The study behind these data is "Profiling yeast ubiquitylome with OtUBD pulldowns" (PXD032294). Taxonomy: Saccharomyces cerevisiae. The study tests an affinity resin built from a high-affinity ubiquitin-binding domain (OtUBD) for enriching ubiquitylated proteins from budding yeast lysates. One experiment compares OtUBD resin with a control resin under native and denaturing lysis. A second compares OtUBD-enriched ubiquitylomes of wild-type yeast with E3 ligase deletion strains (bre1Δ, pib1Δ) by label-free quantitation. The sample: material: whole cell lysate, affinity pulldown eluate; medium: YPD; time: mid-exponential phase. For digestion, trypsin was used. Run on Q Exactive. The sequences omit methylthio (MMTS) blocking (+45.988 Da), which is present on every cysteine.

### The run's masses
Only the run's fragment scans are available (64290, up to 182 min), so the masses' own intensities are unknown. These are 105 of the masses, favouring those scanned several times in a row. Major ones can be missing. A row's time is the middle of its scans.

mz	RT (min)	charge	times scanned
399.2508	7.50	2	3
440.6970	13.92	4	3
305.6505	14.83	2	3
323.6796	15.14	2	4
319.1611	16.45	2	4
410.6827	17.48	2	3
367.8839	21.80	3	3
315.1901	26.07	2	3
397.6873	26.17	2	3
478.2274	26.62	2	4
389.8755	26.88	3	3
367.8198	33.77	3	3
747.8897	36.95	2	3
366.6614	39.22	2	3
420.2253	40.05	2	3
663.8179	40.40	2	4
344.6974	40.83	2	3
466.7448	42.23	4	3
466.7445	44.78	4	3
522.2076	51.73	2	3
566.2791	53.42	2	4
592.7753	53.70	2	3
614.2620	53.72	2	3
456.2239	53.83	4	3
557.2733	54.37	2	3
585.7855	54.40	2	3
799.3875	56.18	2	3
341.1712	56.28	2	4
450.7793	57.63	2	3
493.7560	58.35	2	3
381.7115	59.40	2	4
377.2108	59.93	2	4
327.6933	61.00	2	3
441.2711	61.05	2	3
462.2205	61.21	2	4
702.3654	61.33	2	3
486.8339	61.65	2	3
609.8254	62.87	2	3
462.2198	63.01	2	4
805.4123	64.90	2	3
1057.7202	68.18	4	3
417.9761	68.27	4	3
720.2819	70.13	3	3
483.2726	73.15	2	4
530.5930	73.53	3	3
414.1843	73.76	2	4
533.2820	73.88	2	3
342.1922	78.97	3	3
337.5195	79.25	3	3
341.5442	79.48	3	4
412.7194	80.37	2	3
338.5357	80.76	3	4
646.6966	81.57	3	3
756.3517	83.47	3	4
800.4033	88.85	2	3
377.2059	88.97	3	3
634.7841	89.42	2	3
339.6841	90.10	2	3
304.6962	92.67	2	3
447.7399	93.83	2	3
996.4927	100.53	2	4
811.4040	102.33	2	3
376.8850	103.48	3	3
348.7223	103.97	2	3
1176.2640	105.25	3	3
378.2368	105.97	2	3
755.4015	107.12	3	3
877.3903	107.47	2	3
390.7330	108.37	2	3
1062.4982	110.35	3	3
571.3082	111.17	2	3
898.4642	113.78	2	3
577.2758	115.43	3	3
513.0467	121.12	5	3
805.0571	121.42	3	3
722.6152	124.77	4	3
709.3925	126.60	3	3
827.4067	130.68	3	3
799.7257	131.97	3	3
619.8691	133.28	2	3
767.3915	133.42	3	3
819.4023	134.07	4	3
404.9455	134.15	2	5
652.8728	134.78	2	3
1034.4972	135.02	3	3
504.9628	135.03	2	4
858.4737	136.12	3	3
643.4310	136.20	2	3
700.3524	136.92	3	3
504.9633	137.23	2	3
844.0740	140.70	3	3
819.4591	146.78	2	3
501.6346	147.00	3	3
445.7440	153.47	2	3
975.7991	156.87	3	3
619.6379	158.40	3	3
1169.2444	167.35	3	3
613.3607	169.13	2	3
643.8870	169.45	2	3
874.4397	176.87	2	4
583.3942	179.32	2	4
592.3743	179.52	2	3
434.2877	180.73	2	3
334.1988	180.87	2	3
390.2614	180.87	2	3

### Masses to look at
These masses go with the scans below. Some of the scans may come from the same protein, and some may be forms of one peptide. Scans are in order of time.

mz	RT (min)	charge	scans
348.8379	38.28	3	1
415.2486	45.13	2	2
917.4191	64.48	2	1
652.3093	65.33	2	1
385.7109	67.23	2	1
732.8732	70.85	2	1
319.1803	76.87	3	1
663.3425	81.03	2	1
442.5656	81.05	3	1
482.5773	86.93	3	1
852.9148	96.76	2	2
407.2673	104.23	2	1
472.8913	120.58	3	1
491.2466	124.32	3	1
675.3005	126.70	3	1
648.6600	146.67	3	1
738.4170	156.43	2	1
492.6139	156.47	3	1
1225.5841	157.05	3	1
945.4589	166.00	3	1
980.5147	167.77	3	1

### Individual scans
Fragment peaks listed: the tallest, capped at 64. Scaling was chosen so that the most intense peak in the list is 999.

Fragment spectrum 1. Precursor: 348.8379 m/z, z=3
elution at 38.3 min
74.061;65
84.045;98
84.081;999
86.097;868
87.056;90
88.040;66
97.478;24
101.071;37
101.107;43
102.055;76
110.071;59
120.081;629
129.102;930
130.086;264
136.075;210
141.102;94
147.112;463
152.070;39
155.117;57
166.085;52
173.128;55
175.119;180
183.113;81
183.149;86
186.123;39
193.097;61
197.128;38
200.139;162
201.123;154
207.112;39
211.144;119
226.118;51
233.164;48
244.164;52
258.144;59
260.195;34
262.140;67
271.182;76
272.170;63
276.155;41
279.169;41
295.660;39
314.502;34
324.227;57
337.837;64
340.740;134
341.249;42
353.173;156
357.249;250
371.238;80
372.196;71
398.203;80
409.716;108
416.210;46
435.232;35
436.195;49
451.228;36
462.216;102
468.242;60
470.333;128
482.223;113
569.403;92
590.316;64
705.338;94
Plausible peptides:
* KGETFGYDK (0.99)
Protein: Oligopeptide transporter 1 (OPT1, P40897)
Identified fragments: 74.061 -> y1^2, 84.045 -> immonium E-H2O, 84.081 -> immonium K-NH3, 88.040 -> immonium D, 101.107 -> a1, 102.055 -> immonium E, 120.081 -> immonium F, 129.102 -> y1-H2O, 130.086 -> y1-NH3, 136.075 -> immonium Y, 147.112 -> y1, 186.123 -> b2, 262.140 -> y2, 398.203 -> b4-H2O, 416.210 -> b4, 482.223 -> y4

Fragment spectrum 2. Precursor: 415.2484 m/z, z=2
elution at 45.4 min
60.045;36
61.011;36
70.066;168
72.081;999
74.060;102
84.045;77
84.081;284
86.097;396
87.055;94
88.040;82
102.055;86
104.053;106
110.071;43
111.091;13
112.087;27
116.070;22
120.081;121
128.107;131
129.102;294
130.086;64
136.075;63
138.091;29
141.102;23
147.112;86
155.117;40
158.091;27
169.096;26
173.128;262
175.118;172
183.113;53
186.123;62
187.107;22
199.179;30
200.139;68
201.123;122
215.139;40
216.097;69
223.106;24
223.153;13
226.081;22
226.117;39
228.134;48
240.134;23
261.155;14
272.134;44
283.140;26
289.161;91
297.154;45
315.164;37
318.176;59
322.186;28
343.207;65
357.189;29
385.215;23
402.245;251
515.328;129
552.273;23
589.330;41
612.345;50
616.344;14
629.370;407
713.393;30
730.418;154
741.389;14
Plausible peptides:
* VTNIINR (0.99)
Protein: Transposon Ty1-OL Gag-Pol polyprotein (TY1B-OL, Q12273) (or a close relative)
Identified fragments: 72.081 -> immonium V, 74.060 -> immonium T, 86.097 -> immonium L/I, 87.055 -> immonium N, 112.087 -> immonium R-NH3, 158.091 -> y1-NH3, 173.128 -> a2, 175.118 -> y1, 183.113 -> b2-H2O, 200.139 -> internal NI-CO, 201.123 -> b2, 216.097 -> internal TN, 228.134 -> internal NI, 272.134 -> y2-NH3, 289.161 -> y2, 297.154 -> b3-H2O, 315.164 -> b3, 385.215 -> y3-NH3, 402.245 -> y3, 515.328 -> y4, 612.345 -> y5-NH3, 629.370 -> y5, 713.393 -> y6-NH3, 730.418 -> y6

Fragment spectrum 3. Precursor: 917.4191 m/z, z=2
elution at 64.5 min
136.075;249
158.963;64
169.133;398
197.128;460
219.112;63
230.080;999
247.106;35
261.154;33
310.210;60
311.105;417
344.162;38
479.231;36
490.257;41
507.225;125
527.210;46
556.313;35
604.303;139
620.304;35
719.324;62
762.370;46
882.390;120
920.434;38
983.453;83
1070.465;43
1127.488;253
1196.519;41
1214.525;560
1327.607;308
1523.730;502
Plausible peptides:
* YM[Oxidation]PVISGSTYDNTQNK (0.99)
Protein: Oligopeptide transporter 1 (OPT1, P40897)
Identified fragments: 136.075 -> immonium Y, 169.133 -> internal PV-CO, 197.128 -> internal PV, 247.106 -> b2-CH4SO, 261.154 -> y2, 310.210 -> internal PVI, 311.105 -> b2, 344.162 -> internal M[Oxidation]PV, 479.231 -> a4, 490.257 -> y4, 507.225 -> b4, 556.313 -> b5-CH4SO, 604.303 -> y5, 620.304 -> b5, 719.324 -> y6, 762.370 -> y14^2, 882.390 -> y7, 983.453 -> y8, 1070.465 -> y9, 1127.488 -> y10, 1196.519 -> y11-H2O, 1214.525 -> y11, 1327.607 -> y12, 1523.730 -> y14

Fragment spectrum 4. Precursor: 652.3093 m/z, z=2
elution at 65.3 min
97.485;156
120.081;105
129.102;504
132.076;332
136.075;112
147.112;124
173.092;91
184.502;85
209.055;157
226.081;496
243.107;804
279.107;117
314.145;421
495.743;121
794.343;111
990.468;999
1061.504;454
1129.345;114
Plausible peptides:
* NQAPVQQECLK (0.90)
Protein: Alcohol O-acetyltransferase 1 (ATF1, P40353)
Identified fragments: 129.102 -> y1-H2O, 147.112 -> y1, 226.081 -> b2-NH3, 243.107 -> b2, 314.145 -> b3, 495.743 -> y8^2, 794.343 -> y6, 990.468 -> y8, 1061.504 -> y9

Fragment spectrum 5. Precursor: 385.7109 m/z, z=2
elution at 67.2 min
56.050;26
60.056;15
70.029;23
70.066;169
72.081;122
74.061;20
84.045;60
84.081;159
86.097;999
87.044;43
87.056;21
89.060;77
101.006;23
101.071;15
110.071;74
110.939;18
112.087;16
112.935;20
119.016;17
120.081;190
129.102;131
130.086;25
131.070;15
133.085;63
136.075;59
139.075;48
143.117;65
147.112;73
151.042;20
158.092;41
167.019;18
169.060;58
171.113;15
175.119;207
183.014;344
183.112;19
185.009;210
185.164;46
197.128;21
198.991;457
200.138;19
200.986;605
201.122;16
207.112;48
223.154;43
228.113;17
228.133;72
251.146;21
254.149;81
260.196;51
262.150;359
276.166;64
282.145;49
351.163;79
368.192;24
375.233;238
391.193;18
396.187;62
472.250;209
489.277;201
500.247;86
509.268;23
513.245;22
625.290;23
Plausible peptides:
* [Gln->pyro-Glu]-QGLNLSR (0.99)
Protein: Oligopeptide transporter 1 (OPT1, P40897)
Identified fragments: 84.045 -> a1, 86.097 -> immonium L/I, 87.056 -> immonium N, 101.071 -> immonium Q, 112.087 -> immonium R-NH3, 158.092 -> y1-NH3, 169.060 -> b2, 175.119 -> y1, 254.149 -> a3, 262.150 -> y2, 282.145 -> b3, 368.192 -> a4, 375.233 -> y3, 396.187 -> b4, 472.250 -> y4-NH3, 489.277 -> y4, 509.268 -> b5

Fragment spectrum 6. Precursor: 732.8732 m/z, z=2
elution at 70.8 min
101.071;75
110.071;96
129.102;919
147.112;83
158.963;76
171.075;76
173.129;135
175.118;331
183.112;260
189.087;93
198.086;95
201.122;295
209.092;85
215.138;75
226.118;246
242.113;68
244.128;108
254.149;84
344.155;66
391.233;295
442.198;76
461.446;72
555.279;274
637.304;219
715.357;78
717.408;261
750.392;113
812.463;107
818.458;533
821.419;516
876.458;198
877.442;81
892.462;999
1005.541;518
Plausible peptides:
* ESDKLAALYNNAR (0.99)
Protein: GPI ethanolamine phosphate transferase 1 (MCD4, P36051)
Identified fragments: 175.118 -> y1, 189.087 -> a2, 244.128 -> internal DK, 442.198 -> b4-H2O, 555.279 -> b5-H2O, 637.304 -> y5, 715.357 -> b7, 750.392 -> y6, 821.419 -> y7, 892.462 -> y8, 1005.541 -> y9

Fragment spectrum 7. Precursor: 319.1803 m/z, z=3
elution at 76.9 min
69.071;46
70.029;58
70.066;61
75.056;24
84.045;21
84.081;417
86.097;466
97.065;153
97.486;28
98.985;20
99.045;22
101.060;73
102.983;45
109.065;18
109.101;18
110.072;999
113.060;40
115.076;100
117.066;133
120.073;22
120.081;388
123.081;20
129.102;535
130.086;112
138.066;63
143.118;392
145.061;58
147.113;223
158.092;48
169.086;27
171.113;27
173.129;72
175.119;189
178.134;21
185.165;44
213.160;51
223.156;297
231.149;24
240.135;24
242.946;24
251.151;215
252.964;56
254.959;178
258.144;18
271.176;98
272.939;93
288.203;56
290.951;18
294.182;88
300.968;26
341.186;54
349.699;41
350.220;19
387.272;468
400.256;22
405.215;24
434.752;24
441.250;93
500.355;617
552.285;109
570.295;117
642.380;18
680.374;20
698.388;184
Plausible peptides:
* SGIKEFFK (0.99)
Protein: GPI ethanolamine phosphate transferase 1 (MCD4, P36051)
Identified fragments: 84.045 -> immonium E-H2O, 84.081 -> immonium K-NH3, 86.097 -> immonium L/I, 117.066 -> a2, 120.081 -> immonium F, 129.102 -> y1-H2O, 130.086 -> y1-NH3, 145.061 -> b2, 147.113 -> y1, 240.135 -> b3-H2O, 258.144 -> b3, 294.182 -> y2, 341.186 -> y5-NH3^2, 349.699 -> y5^2, 405.215 -> b7^2, 434.752 -> y7^2, 441.250 -> y3, 552.285 -> y4-H2O, 570.295 -> y4, 680.374 -> y5-H2O, 698.388 -> y5

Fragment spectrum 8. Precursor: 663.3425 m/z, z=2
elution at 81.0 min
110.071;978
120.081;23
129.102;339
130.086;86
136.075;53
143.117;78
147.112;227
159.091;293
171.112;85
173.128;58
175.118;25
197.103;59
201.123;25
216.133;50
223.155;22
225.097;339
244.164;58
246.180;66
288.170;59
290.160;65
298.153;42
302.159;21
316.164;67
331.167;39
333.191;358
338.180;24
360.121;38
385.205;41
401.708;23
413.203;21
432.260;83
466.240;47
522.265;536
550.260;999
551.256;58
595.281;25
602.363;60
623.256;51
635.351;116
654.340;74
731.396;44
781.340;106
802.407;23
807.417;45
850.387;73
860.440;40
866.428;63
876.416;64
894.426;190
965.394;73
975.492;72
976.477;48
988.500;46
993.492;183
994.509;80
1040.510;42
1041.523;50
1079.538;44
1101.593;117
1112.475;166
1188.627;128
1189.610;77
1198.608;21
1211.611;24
Plausible peptides:
* HSIQEEGLVWK (0.90)
Protein: Oligopeptide transporter 1 (OPT1, P40897)
Identified fragments: 110.071 -> immonium H, 129.102 -> y1-H2O, 130.086 -> y1-NH3, 143.117 -> internal GL-CO, 147.112 -> y1, 159.091 -> immonium W, 171.112 -> internal GL, 173.128 -> internal SI-CO, 197.103 -> a2, 201.123 -> internal SI, 225.097 -> b2, 316.164 -> y2-NH3, 333.191 -> y2, 338.180 -> b3, 432.260 -> y3, 466.240 -> b4, 595.281 -> b5, 602.363 -> y5, 654.340 -> prec-H2O^2, 731.396 -> y6, 781.340 -> b7, 860.440 -> y7, 866.428 -> a8, 876.416 -> b8-H2O, 894.426 -> b8, 975.492 -> b9-H2O, 976.477 -> b9-NH3, 988.500 -> y8, 993.492 -> b9, 1101.593 -> y9, 1188.627 -> y10

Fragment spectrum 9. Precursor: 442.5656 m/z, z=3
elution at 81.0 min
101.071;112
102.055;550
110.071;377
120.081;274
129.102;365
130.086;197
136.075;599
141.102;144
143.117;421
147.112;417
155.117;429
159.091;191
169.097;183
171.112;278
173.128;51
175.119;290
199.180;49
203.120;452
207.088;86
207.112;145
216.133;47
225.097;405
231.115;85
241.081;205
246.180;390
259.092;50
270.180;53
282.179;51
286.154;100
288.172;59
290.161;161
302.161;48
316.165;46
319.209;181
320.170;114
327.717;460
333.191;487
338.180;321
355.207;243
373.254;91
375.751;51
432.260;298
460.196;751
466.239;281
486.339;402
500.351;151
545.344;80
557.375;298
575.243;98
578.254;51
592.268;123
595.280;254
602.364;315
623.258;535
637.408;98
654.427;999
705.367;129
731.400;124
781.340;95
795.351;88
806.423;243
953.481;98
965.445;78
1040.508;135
Same neutral mass as scan 8, in a different charge state and at about the same time. Shared peaks include that scan's b4, b5, b7, y1, y2, y3, y5 and y6.
Plausible peptides:
* HSIQEEGLVWK (0.99)
Protein: Oligopeptide transporter 1 (OPT1, P40897)
Identified fragments: 101.071 -> immonium Q, 102.055 -> immonium E, 110.071 -> immonium H, 129.102 -> y1-H2O, 130.086 -> y1-NH3, 147.112 -> y1, 159.091 -> immonium W, 207.088 -> b2-H2O, 225.097 -> b2, 270.180 -> internal GLV, 316.165 -> y2-NH3, 320.170 -> b3-H2O, 333.191 -> y2, 338.180 -> b3, 432.260 -> y3, 466.239 -> b4, 545.344 -> y4, 578.254 -> b5-NH3, 595.280 -> b5, 602.364 -> y5, 731.400 -> y6, 781.340 -> b7
Probable co-eluting peptide: VMPAIVVR/2 at m/z 442.77, with 175.119 -> y1, 231.115 -> b2, 373.254 -> y3, 486.339 -> y4, 557.375 -> y5, 654.427 -> y6

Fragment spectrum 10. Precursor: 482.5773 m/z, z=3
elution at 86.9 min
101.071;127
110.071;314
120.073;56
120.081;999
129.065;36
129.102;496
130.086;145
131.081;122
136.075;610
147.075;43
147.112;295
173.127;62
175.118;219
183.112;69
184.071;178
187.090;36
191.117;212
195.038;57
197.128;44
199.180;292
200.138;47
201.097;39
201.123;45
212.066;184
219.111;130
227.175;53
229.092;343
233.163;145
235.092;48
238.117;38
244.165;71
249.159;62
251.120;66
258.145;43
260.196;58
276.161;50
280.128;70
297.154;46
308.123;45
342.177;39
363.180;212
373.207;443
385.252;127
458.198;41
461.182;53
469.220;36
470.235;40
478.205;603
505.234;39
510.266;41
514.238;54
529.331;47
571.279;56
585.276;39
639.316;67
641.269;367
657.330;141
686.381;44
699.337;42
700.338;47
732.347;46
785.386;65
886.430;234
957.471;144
Plausible peptides:
* NNIFATQFHPEK (0.99)
Protein: Imidazole glycerol phosphate synthase hisHF (HIS7, P33734)
Identified fragments: 101.071 -> immonium Q, 110.071 -> immonium H, 120.081 -> immonium F, 129.102 -> y1-H2O, 130.086 -> y1-NH3, 147.112 -> y1, 201.097 -> a2, 212.066 -> b2-NH3, 229.092 -> b2, 258.145 -> y2-H2O, 342.177 -> b3, 373.207 -> y3, 470.235 -> y8-H2O^2, 510.266 -> y4, 514.238 -> internal TQFH, 639.316 -> y5-H2O, 657.330 -> y5, 785.386 -> y6, 886.430 -> y7, 957.471 -> y8

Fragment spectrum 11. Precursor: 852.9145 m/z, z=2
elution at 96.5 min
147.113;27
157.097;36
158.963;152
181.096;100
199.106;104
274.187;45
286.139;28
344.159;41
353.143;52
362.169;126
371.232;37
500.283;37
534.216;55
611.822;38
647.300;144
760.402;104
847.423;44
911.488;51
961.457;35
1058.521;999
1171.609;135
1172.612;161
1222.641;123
Plausible peptides:
* GDPTYLPNSPYPEVR (0.99)
Protein: Oligopeptide transporter 1 (OPT1, P40897)
Identified fragments: 181.096 -> internal PT-H2O, 199.106 -> internal PT, 274.187 -> y2, 344.159 -> internal PTY-H2O, 353.143 -> b4-H2O, 362.169 -> internal PTY, 500.283 -> y4, 534.216 -> b5, 647.300 -> b6, 760.402 -> y6, 847.423 -> y7, 961.457 -> y8, 1058.521 -> y9, 1171.609 -> y10, 1172.612 -> y10 M+1

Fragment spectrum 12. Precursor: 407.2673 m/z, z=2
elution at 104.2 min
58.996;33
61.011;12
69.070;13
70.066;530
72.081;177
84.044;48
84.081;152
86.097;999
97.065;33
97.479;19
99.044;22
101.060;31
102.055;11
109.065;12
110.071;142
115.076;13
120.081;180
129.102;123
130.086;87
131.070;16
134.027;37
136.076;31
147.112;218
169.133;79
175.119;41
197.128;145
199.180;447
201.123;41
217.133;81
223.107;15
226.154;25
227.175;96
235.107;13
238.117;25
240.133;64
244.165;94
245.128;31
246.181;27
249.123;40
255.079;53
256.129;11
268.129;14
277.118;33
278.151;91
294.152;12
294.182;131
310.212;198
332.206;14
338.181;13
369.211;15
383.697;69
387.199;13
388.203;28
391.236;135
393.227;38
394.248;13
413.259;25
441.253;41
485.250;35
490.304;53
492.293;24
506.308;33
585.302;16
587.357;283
Plausible peptides:
* LLPVLMK (0.99)
Protein: Phosphatidylglycerol phospholipase C (PGC1, Q08959)
Identified fragments: 70.066 -> immonium P, 72.081 -> immonium V, 84.081 -> immonium K-NH3, 86.097 -> immonium L/I, 129.102 -> y1-H2O, 130.086 -> y1-NH3, 147.112 -> y1, 169.133 -> internal PV-CO, 197.128 -> internal PV, 199.180 -> a2, 227.175 -> b2, 278.151 -> y2, 294.182 -> y5^2, 310.212 -> internal LPV, 391.236 -> y3, 441.253 -> internal PVLM, 490.304 -> y4, 587.357 -> y5

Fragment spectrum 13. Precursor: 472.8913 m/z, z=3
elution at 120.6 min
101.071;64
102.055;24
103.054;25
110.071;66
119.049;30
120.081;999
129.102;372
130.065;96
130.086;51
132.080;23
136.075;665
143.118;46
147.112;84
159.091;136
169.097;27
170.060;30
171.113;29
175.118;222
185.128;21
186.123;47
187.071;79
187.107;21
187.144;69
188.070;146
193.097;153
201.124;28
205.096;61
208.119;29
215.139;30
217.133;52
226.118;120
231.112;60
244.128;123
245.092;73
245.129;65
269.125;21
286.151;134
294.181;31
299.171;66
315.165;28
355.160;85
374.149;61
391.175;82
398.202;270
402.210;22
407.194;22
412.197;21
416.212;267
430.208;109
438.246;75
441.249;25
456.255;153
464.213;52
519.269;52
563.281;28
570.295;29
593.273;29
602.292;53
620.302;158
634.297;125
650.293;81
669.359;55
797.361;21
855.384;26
Against scan 1, this peptide measures about 372.16 Da heavier. Shared peaks include that scan's b2 and b4. Shifted by that mass: scan 1's y1 to 519.269 (y3 here), y2 to 634.297 (y4 here).
Plausible peptides:
* KGETFGYDKWW (0.99)
Protein: Oligopeptide transporter 1 (OPT1, P40897)
Identified fragments: 102.055 -> immonium E, 120.081 -> immonium F, 136.075 -> immonium Y, 159.091 -> immonium W, 169.097 -> b2-NH3, 186.123 -> b2, 187.071 -> internal GE, 205.096 -> y1, 244.128 -> internal DK, 315.165 -> b3, 391.175 -> y2, 398.202 -> b4-H2O, 407.194 -> internal YDK, 416.212 -> b4, 430.208 -> internal DKW, 464.213 -> internal GYDK, 519.269 -> y3, 563.281 -> b5, 593.273 -> internal YDKW, 602.292 -> b6-H2O, 620.302 -> b6, 634.297 -> y4, 797.361 -> y5

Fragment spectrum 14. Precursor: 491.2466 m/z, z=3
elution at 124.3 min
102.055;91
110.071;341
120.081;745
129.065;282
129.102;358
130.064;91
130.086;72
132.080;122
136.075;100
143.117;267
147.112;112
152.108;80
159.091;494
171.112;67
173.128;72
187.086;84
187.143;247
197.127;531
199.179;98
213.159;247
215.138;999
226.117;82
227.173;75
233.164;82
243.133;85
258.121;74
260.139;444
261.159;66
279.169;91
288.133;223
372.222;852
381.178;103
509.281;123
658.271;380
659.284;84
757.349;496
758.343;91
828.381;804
Plausible peptides:
* EILTWAVCHPGAK picked at isotope +1 (0.99)
Protein: Phosphatidylglycerol phospholipase C (PGC1, Q08959)
Identified fragments: 102.055 -> a1, 110.071 -> immonium H, 129.065 -> internal GA, 129.102 -> y1-H2O, 130.086 -> y1-NH3, 143.117 -> internal AV-CO, 147.112 -> y1, 159.091 -> immonium W, 171.112 -> internal AV, 199.179 -> internal IL-CO, 215.138 -> a2, 226.117 -> internal PGA, 227.173 -> internal IL, 243.133 -> b2, 258.121 -> internal WA, 260.139 -> internal TW-CO, 288.133 -> internal TW, 372.222 -> y4, 509.281 -> y5, 658.271 -> y6, 757.349 -> y7, 828.381 -> y8

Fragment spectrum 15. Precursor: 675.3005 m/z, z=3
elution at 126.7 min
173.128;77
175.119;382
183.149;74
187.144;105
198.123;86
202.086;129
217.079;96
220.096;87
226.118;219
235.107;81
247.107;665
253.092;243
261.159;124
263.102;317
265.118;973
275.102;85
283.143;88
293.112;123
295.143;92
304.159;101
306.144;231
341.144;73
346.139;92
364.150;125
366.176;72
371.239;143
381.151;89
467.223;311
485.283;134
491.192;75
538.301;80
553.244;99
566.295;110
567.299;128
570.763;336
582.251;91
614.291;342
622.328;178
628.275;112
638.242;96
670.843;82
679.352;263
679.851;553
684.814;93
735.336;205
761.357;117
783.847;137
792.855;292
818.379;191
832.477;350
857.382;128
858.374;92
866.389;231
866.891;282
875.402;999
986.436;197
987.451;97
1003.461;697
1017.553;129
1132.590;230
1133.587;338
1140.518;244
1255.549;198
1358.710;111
Plausible peptides:
* EYFDTLDHQGGFFYER (0.99)
Protein: Glycolipid 2-alpha-mannosyltransferase (KRE2, P27809)
Identified fragments: 175.119 -> y1, 217.079 -> internal DT, 235.107 -> internal FD-CO, 253.092 -> internal DH, 263.102 -> internal FD, 265.118 -> a2, 275.102 -> b2-H2O, 293.112 -> b2, 295.143 -> internal FF, 304.159 -> y2, 346.139 -> internal FDT-H2O, 364.150 -> internal FDT, 366.176 -> internal LDH, 381.151 -> internal DHQ, 467.223 -> y3, 570.763 -> y9^2, 614.291 -> y4, 628.275 -> y10^2, 638.242 -> b5-H2O, 684.814 -> y11^2, 735.336 -> y12^2, 761.357 -> y5, 783.847 -> y13-H2O^2, 792.855 -> y13^2, 818.379 -> y6, 858.374 -> y7-NH3, 866.389 -> y14^2, 866.891 -> y14^2 M+1, 875.402 -> y7, 986.436 -> y8-NH3, 1003.461 -> y8, 1140.518 -> y9, 1255.549 -> y10

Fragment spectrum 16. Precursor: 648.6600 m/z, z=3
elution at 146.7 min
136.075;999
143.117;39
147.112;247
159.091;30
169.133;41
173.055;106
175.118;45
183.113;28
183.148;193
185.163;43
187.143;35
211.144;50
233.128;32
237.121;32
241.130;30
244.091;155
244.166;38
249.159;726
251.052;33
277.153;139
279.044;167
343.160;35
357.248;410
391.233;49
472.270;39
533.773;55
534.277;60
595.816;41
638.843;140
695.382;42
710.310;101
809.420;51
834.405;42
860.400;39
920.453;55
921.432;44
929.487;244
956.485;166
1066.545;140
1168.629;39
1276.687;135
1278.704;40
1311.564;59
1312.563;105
Plausible peptides:
* YLCELPIHGAITDDPIK (0.99)
Protein: Phosphatidylglycerol phospholipase C (PGC1, Q08959)
Identified fragments: 136.075 -> immonium Y, 147.112 -> y1, 183.148 -> internal LP-CO, 211.144 -> internal LP, 249.159 -> a2, 251.052 -> internal CE-CO, 277.153 -> b2, 279.044 -> internal CE, 357.248 -> y3, 472.270 -> y4, 533.773 -> y10^2, 534.277 -> y10^2 M+1, 638.843 -> y12^2, 695.382 -> y13^2, 834.405 -> y15^2, 860.400 -> b7-H2O, 929.487 -> y9, 1066.545 -> y10, 1276.687 -> y12

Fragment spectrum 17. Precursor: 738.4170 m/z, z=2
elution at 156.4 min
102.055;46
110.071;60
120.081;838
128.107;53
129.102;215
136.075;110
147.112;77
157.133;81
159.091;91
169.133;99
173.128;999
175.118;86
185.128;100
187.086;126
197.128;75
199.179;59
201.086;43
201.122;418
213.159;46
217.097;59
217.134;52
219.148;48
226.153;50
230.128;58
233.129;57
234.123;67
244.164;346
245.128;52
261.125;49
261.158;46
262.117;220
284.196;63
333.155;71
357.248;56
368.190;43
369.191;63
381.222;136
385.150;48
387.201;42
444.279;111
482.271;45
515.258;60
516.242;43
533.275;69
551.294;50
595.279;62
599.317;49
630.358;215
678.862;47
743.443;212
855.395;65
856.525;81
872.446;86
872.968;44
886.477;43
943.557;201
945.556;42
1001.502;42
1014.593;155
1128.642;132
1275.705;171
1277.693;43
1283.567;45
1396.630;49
Plausible peptides:
* TVFNASIIWSLPK (0.99)
Protein: Oligopeptide transporter 1 (OPT1, P40897)
Identified fragments: 120.081 -> immonium F, 129.102 -> y1-H2O, 147.112 -> y1, 159.091 -> immonium W, 173.128 -> a2, 201.122 -> b2, 226.153 -> y2-H2O, 234.123 -> internal FN-CO, 244.164 -> y2, 262.117 -> internal FN, 333.155 -> internal FNA, 357.248 -> y3, 369.191 -> internal IWS-H2O, 387.201 -> internal IWS, 444.279 -> y4, 515.258 -> b5-H2O, 516.242 -> b5-NH3, 630.358 -> y5, 743.443 -> y6, 856.525 -> y7, 943.557 -> y8, 1014.593 -> y9, 1128.642 -> y10, 1275.705 -> y11

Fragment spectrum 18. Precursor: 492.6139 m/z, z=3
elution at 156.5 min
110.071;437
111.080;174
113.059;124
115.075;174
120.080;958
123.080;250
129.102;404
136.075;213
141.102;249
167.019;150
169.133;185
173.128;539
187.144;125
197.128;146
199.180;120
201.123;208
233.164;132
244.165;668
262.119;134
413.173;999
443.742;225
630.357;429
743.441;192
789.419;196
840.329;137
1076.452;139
Same neutral mass as scan 17, at another charge and at about the same time. Recurring here: that scan's b2, y2, y5 and y6.
Plausible peptides:
* TVFNASIIWSLPK (0.90)
Protein: Oligopeptide transporter 1 (OPT1, P40897)
Identified fragments: 120.080 -> immonium F, 129.102 -> y1-H2O, 173.128 -> a2, 201.123 -> b2, 244.165 -> y2, 630.357 -> y5, 743.441 -> y6

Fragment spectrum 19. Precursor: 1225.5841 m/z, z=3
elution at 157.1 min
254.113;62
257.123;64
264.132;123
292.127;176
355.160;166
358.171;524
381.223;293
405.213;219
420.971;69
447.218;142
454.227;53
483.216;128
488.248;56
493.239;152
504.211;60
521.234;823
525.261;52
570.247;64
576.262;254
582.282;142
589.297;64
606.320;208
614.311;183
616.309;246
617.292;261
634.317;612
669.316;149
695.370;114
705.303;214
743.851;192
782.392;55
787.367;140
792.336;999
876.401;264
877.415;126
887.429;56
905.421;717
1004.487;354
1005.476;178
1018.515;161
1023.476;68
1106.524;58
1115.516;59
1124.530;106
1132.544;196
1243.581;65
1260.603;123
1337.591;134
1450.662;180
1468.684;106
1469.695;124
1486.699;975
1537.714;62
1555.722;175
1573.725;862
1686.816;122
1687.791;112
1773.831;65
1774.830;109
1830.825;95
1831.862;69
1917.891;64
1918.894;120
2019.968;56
Plausible peptides:
* TQQYIPSSISAAFDFTSGSISPEQQVISEENDAK (0.99)
Protein: Glycolipid 2-alpha-mannosyltransferase (KRE2, P27809)
Identified fragments: 257.123 -> internal QQ, 264.132 -> internal QY-CO, 292.127 -> internal QY, 355.160 -> internal PEQ, 358.171 -> b3, 405.213 -> internal QYI, 447.218 -> y4, 483.216 -> internal PEQQ, 493.239 -> a4, 504.211 -> b4-NH3, 521.234 -> b4, 576.262 -> y5, 582.282 -> internal PEQQV, 606.320 -> a5, 616.309 -> b5-H2O, 617.292 -> b5-NH3, 634.317 -> b5, 695.370 -> internal PEQQVI, 705.303 -> y6, 743.851 -> y13^2, 787.367 -> y14^2, 792.336 -> y7, 887.429 -> y16^2, 1004.487 -> y9, 1018.515 -> b9, 1106.524 -> y31^3, 1115.516 -> y10-NH3, 1132.544 -> y10, 1243.581 -> y11-NH3, 1260.603 -> y11, 1468.684 -> y13-H2O, 1469.695 -> y13-H2O M+1, 1486.699 -> y13, 1555.722 -> y14-H2O, 1573.725 -> y14, 1686.816 -> y15, 1773.831 -> y16, 1774.830 -> y16 M+1, 1917.891 -> y18, 1918.894 -> y18 M+1

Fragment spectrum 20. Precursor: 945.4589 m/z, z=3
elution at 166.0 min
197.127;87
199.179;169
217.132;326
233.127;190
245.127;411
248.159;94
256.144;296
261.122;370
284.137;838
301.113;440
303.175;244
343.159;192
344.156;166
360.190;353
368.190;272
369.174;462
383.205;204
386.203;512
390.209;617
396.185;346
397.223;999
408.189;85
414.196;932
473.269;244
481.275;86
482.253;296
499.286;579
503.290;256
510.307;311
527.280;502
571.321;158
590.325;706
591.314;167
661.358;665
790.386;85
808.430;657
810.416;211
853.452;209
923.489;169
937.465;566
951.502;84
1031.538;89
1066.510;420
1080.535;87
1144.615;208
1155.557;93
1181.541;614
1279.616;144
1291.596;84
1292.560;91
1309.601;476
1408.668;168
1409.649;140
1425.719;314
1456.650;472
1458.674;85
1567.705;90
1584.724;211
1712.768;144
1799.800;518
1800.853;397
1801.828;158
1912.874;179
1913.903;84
Plausible peptides:
* FPYPWVFLN[Deamidated]DEPFTEEFKEAVTK (0.60)
* FPYPWVFLNDEPFTEEFKEAVTK picked at isotope +1 (0.20)
The 1 Da shift has two readings: isotope or deamidation.
Protein: Glycolipid 2-alpha-mannosyltransferase (KRE2, P27809), if the peptide is right
Identified fragments (best match): 217.132 -> a2, 245.127 -> b2, 248.159 -> y2, 408.189 -> b3, 790.386 -> b6, 937.465 -> b7, 951.502 -> y8, 1080.535 -> y9, 1409.649 -> b11, 1425.719 -> y12

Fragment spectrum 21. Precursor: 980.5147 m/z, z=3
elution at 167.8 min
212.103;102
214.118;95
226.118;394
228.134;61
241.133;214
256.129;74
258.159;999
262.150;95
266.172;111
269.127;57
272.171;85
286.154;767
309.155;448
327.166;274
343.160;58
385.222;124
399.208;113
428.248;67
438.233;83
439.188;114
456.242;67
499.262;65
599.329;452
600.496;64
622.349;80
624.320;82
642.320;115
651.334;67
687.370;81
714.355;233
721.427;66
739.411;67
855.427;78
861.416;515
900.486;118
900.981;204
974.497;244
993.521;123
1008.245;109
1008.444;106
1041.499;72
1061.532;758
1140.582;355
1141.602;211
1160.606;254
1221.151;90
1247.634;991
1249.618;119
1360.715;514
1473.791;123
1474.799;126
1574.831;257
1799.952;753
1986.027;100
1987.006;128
Plausible peptides:
* WVVNPASSIWPQTLISVSLFDSLHSR (0.99)
Protein: Oligopeptide transporter 1 (OPT1, P40897)
Identified fragments: 212.103 -> internal NP, 214.118 -> internal VN, 226.118 -> internal PQ, 256.129 -> internal PAS, 258.159 -> a2, 262.150 -> y2, 286.154 -> b2, 309.155 -> internal PQT-H2O, 327.166 -> internal PQT, 343.160 -> internal PASS, 385.222 -> b3, 399.208 -> y3, 456.242 -> internal PASSI, 499.262 -> b4, 599.329 -> y5, 624.320 -> y11^2, 642.320 -> internal PASSIW, 714.355 -> y6, 861.416 -> y7, 900.486 -> y16^2, 900.981 -> y16^2 M+1, 974.497 -> y8, 993.521 -> y17^2, 1061.532 -> y9, 1140.582 -> b10, 1160.606 -> y10, 1221.151 -> y22^2, 1247.634 -> y11, 1360.715 -> y12, 1473.791 -> y13, 1474.799 -> y13 M+1, 1574.831 -> y14, 1799.952 -> y16, 1986.027 -> y17

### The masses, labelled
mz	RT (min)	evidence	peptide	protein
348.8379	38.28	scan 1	KGETFGYDK	OPT1
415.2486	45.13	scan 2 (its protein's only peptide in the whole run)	VTNIINR	TY1B-OL (or a close relative) (rests on one peptide)
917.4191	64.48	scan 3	YM[Oxidation]PVISGSTYDNTQNK	OPT1
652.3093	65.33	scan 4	NQAPVQQECLK	ATF1
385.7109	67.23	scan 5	[Gln->pyro-Glu]-QGLNLSR	OPT1
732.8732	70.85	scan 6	ESDKLAALYNNAR	MCD4
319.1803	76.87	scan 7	SGIKEFFK	MCD4
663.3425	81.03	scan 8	HSIQEEGLVWK	OPT1
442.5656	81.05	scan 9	HSIQEEGLVWK	OPT1
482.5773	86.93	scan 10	NNIFATQFHPEK	HIS7
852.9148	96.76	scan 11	GDPTYLPNSPYPEVR	OPT1
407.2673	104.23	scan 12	LLPVLMK	PGC1
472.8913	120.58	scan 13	KGETFGYDKWW	OPT1
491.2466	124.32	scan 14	EILTWAVCHPGAK picked at isotope +1	PGC1
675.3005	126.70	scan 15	EYFDTLDHQGGFFYER	KRE2
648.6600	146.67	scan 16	YLCELPIHGAITDDPIK	PGC1
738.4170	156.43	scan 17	TVFNASIIWSLPK	OPT1
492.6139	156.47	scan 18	TVFNASIIWSLPK	OPT1
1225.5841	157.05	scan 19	TQQYIPSSISAAFDFTSGSISPEQQVISEENDAK	KRE2
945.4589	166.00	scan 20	FPYPWVFLN[Deamidated]DEPFTEEFKEAVTK (uncertain)	KRE2, if the peptide is right
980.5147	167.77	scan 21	WVVNPASSIWPQTLISVSLFDSLHSR	OPT1

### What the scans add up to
- Scans 1, 3, 5, 8, 9, 11, 13, 17, 18 and 21: 8 peptides of Oligopeptide transporter 1 (OPT1, P40897). These scans cover residues 66-91, 235-260, 383-398, 571-577, 637-649 and 789-799 of its 799 residues.
- Scans 6 and 7: 2 peptides of GPI ethanolamine phosphate transferase 1 (MCD4, P36051). These scans cover residues 361-373 and 540-547 of its 919 residues.
- Scans 12, 14 and 16: 3 peptides of Phosphatidylglycerol phospholipase C (PGC1, Q08959). These scans cover residues 89-101, 206-212 and 230-246 of its 321 residues.
- Scans 15 and 19: 2 peptides of Glycolipid 2-alpha-mannosyltransferase (KRE2, P27809). These scans cover residues 32-65 and 343-358 of its 442 residues. Scan 20 may belong here too.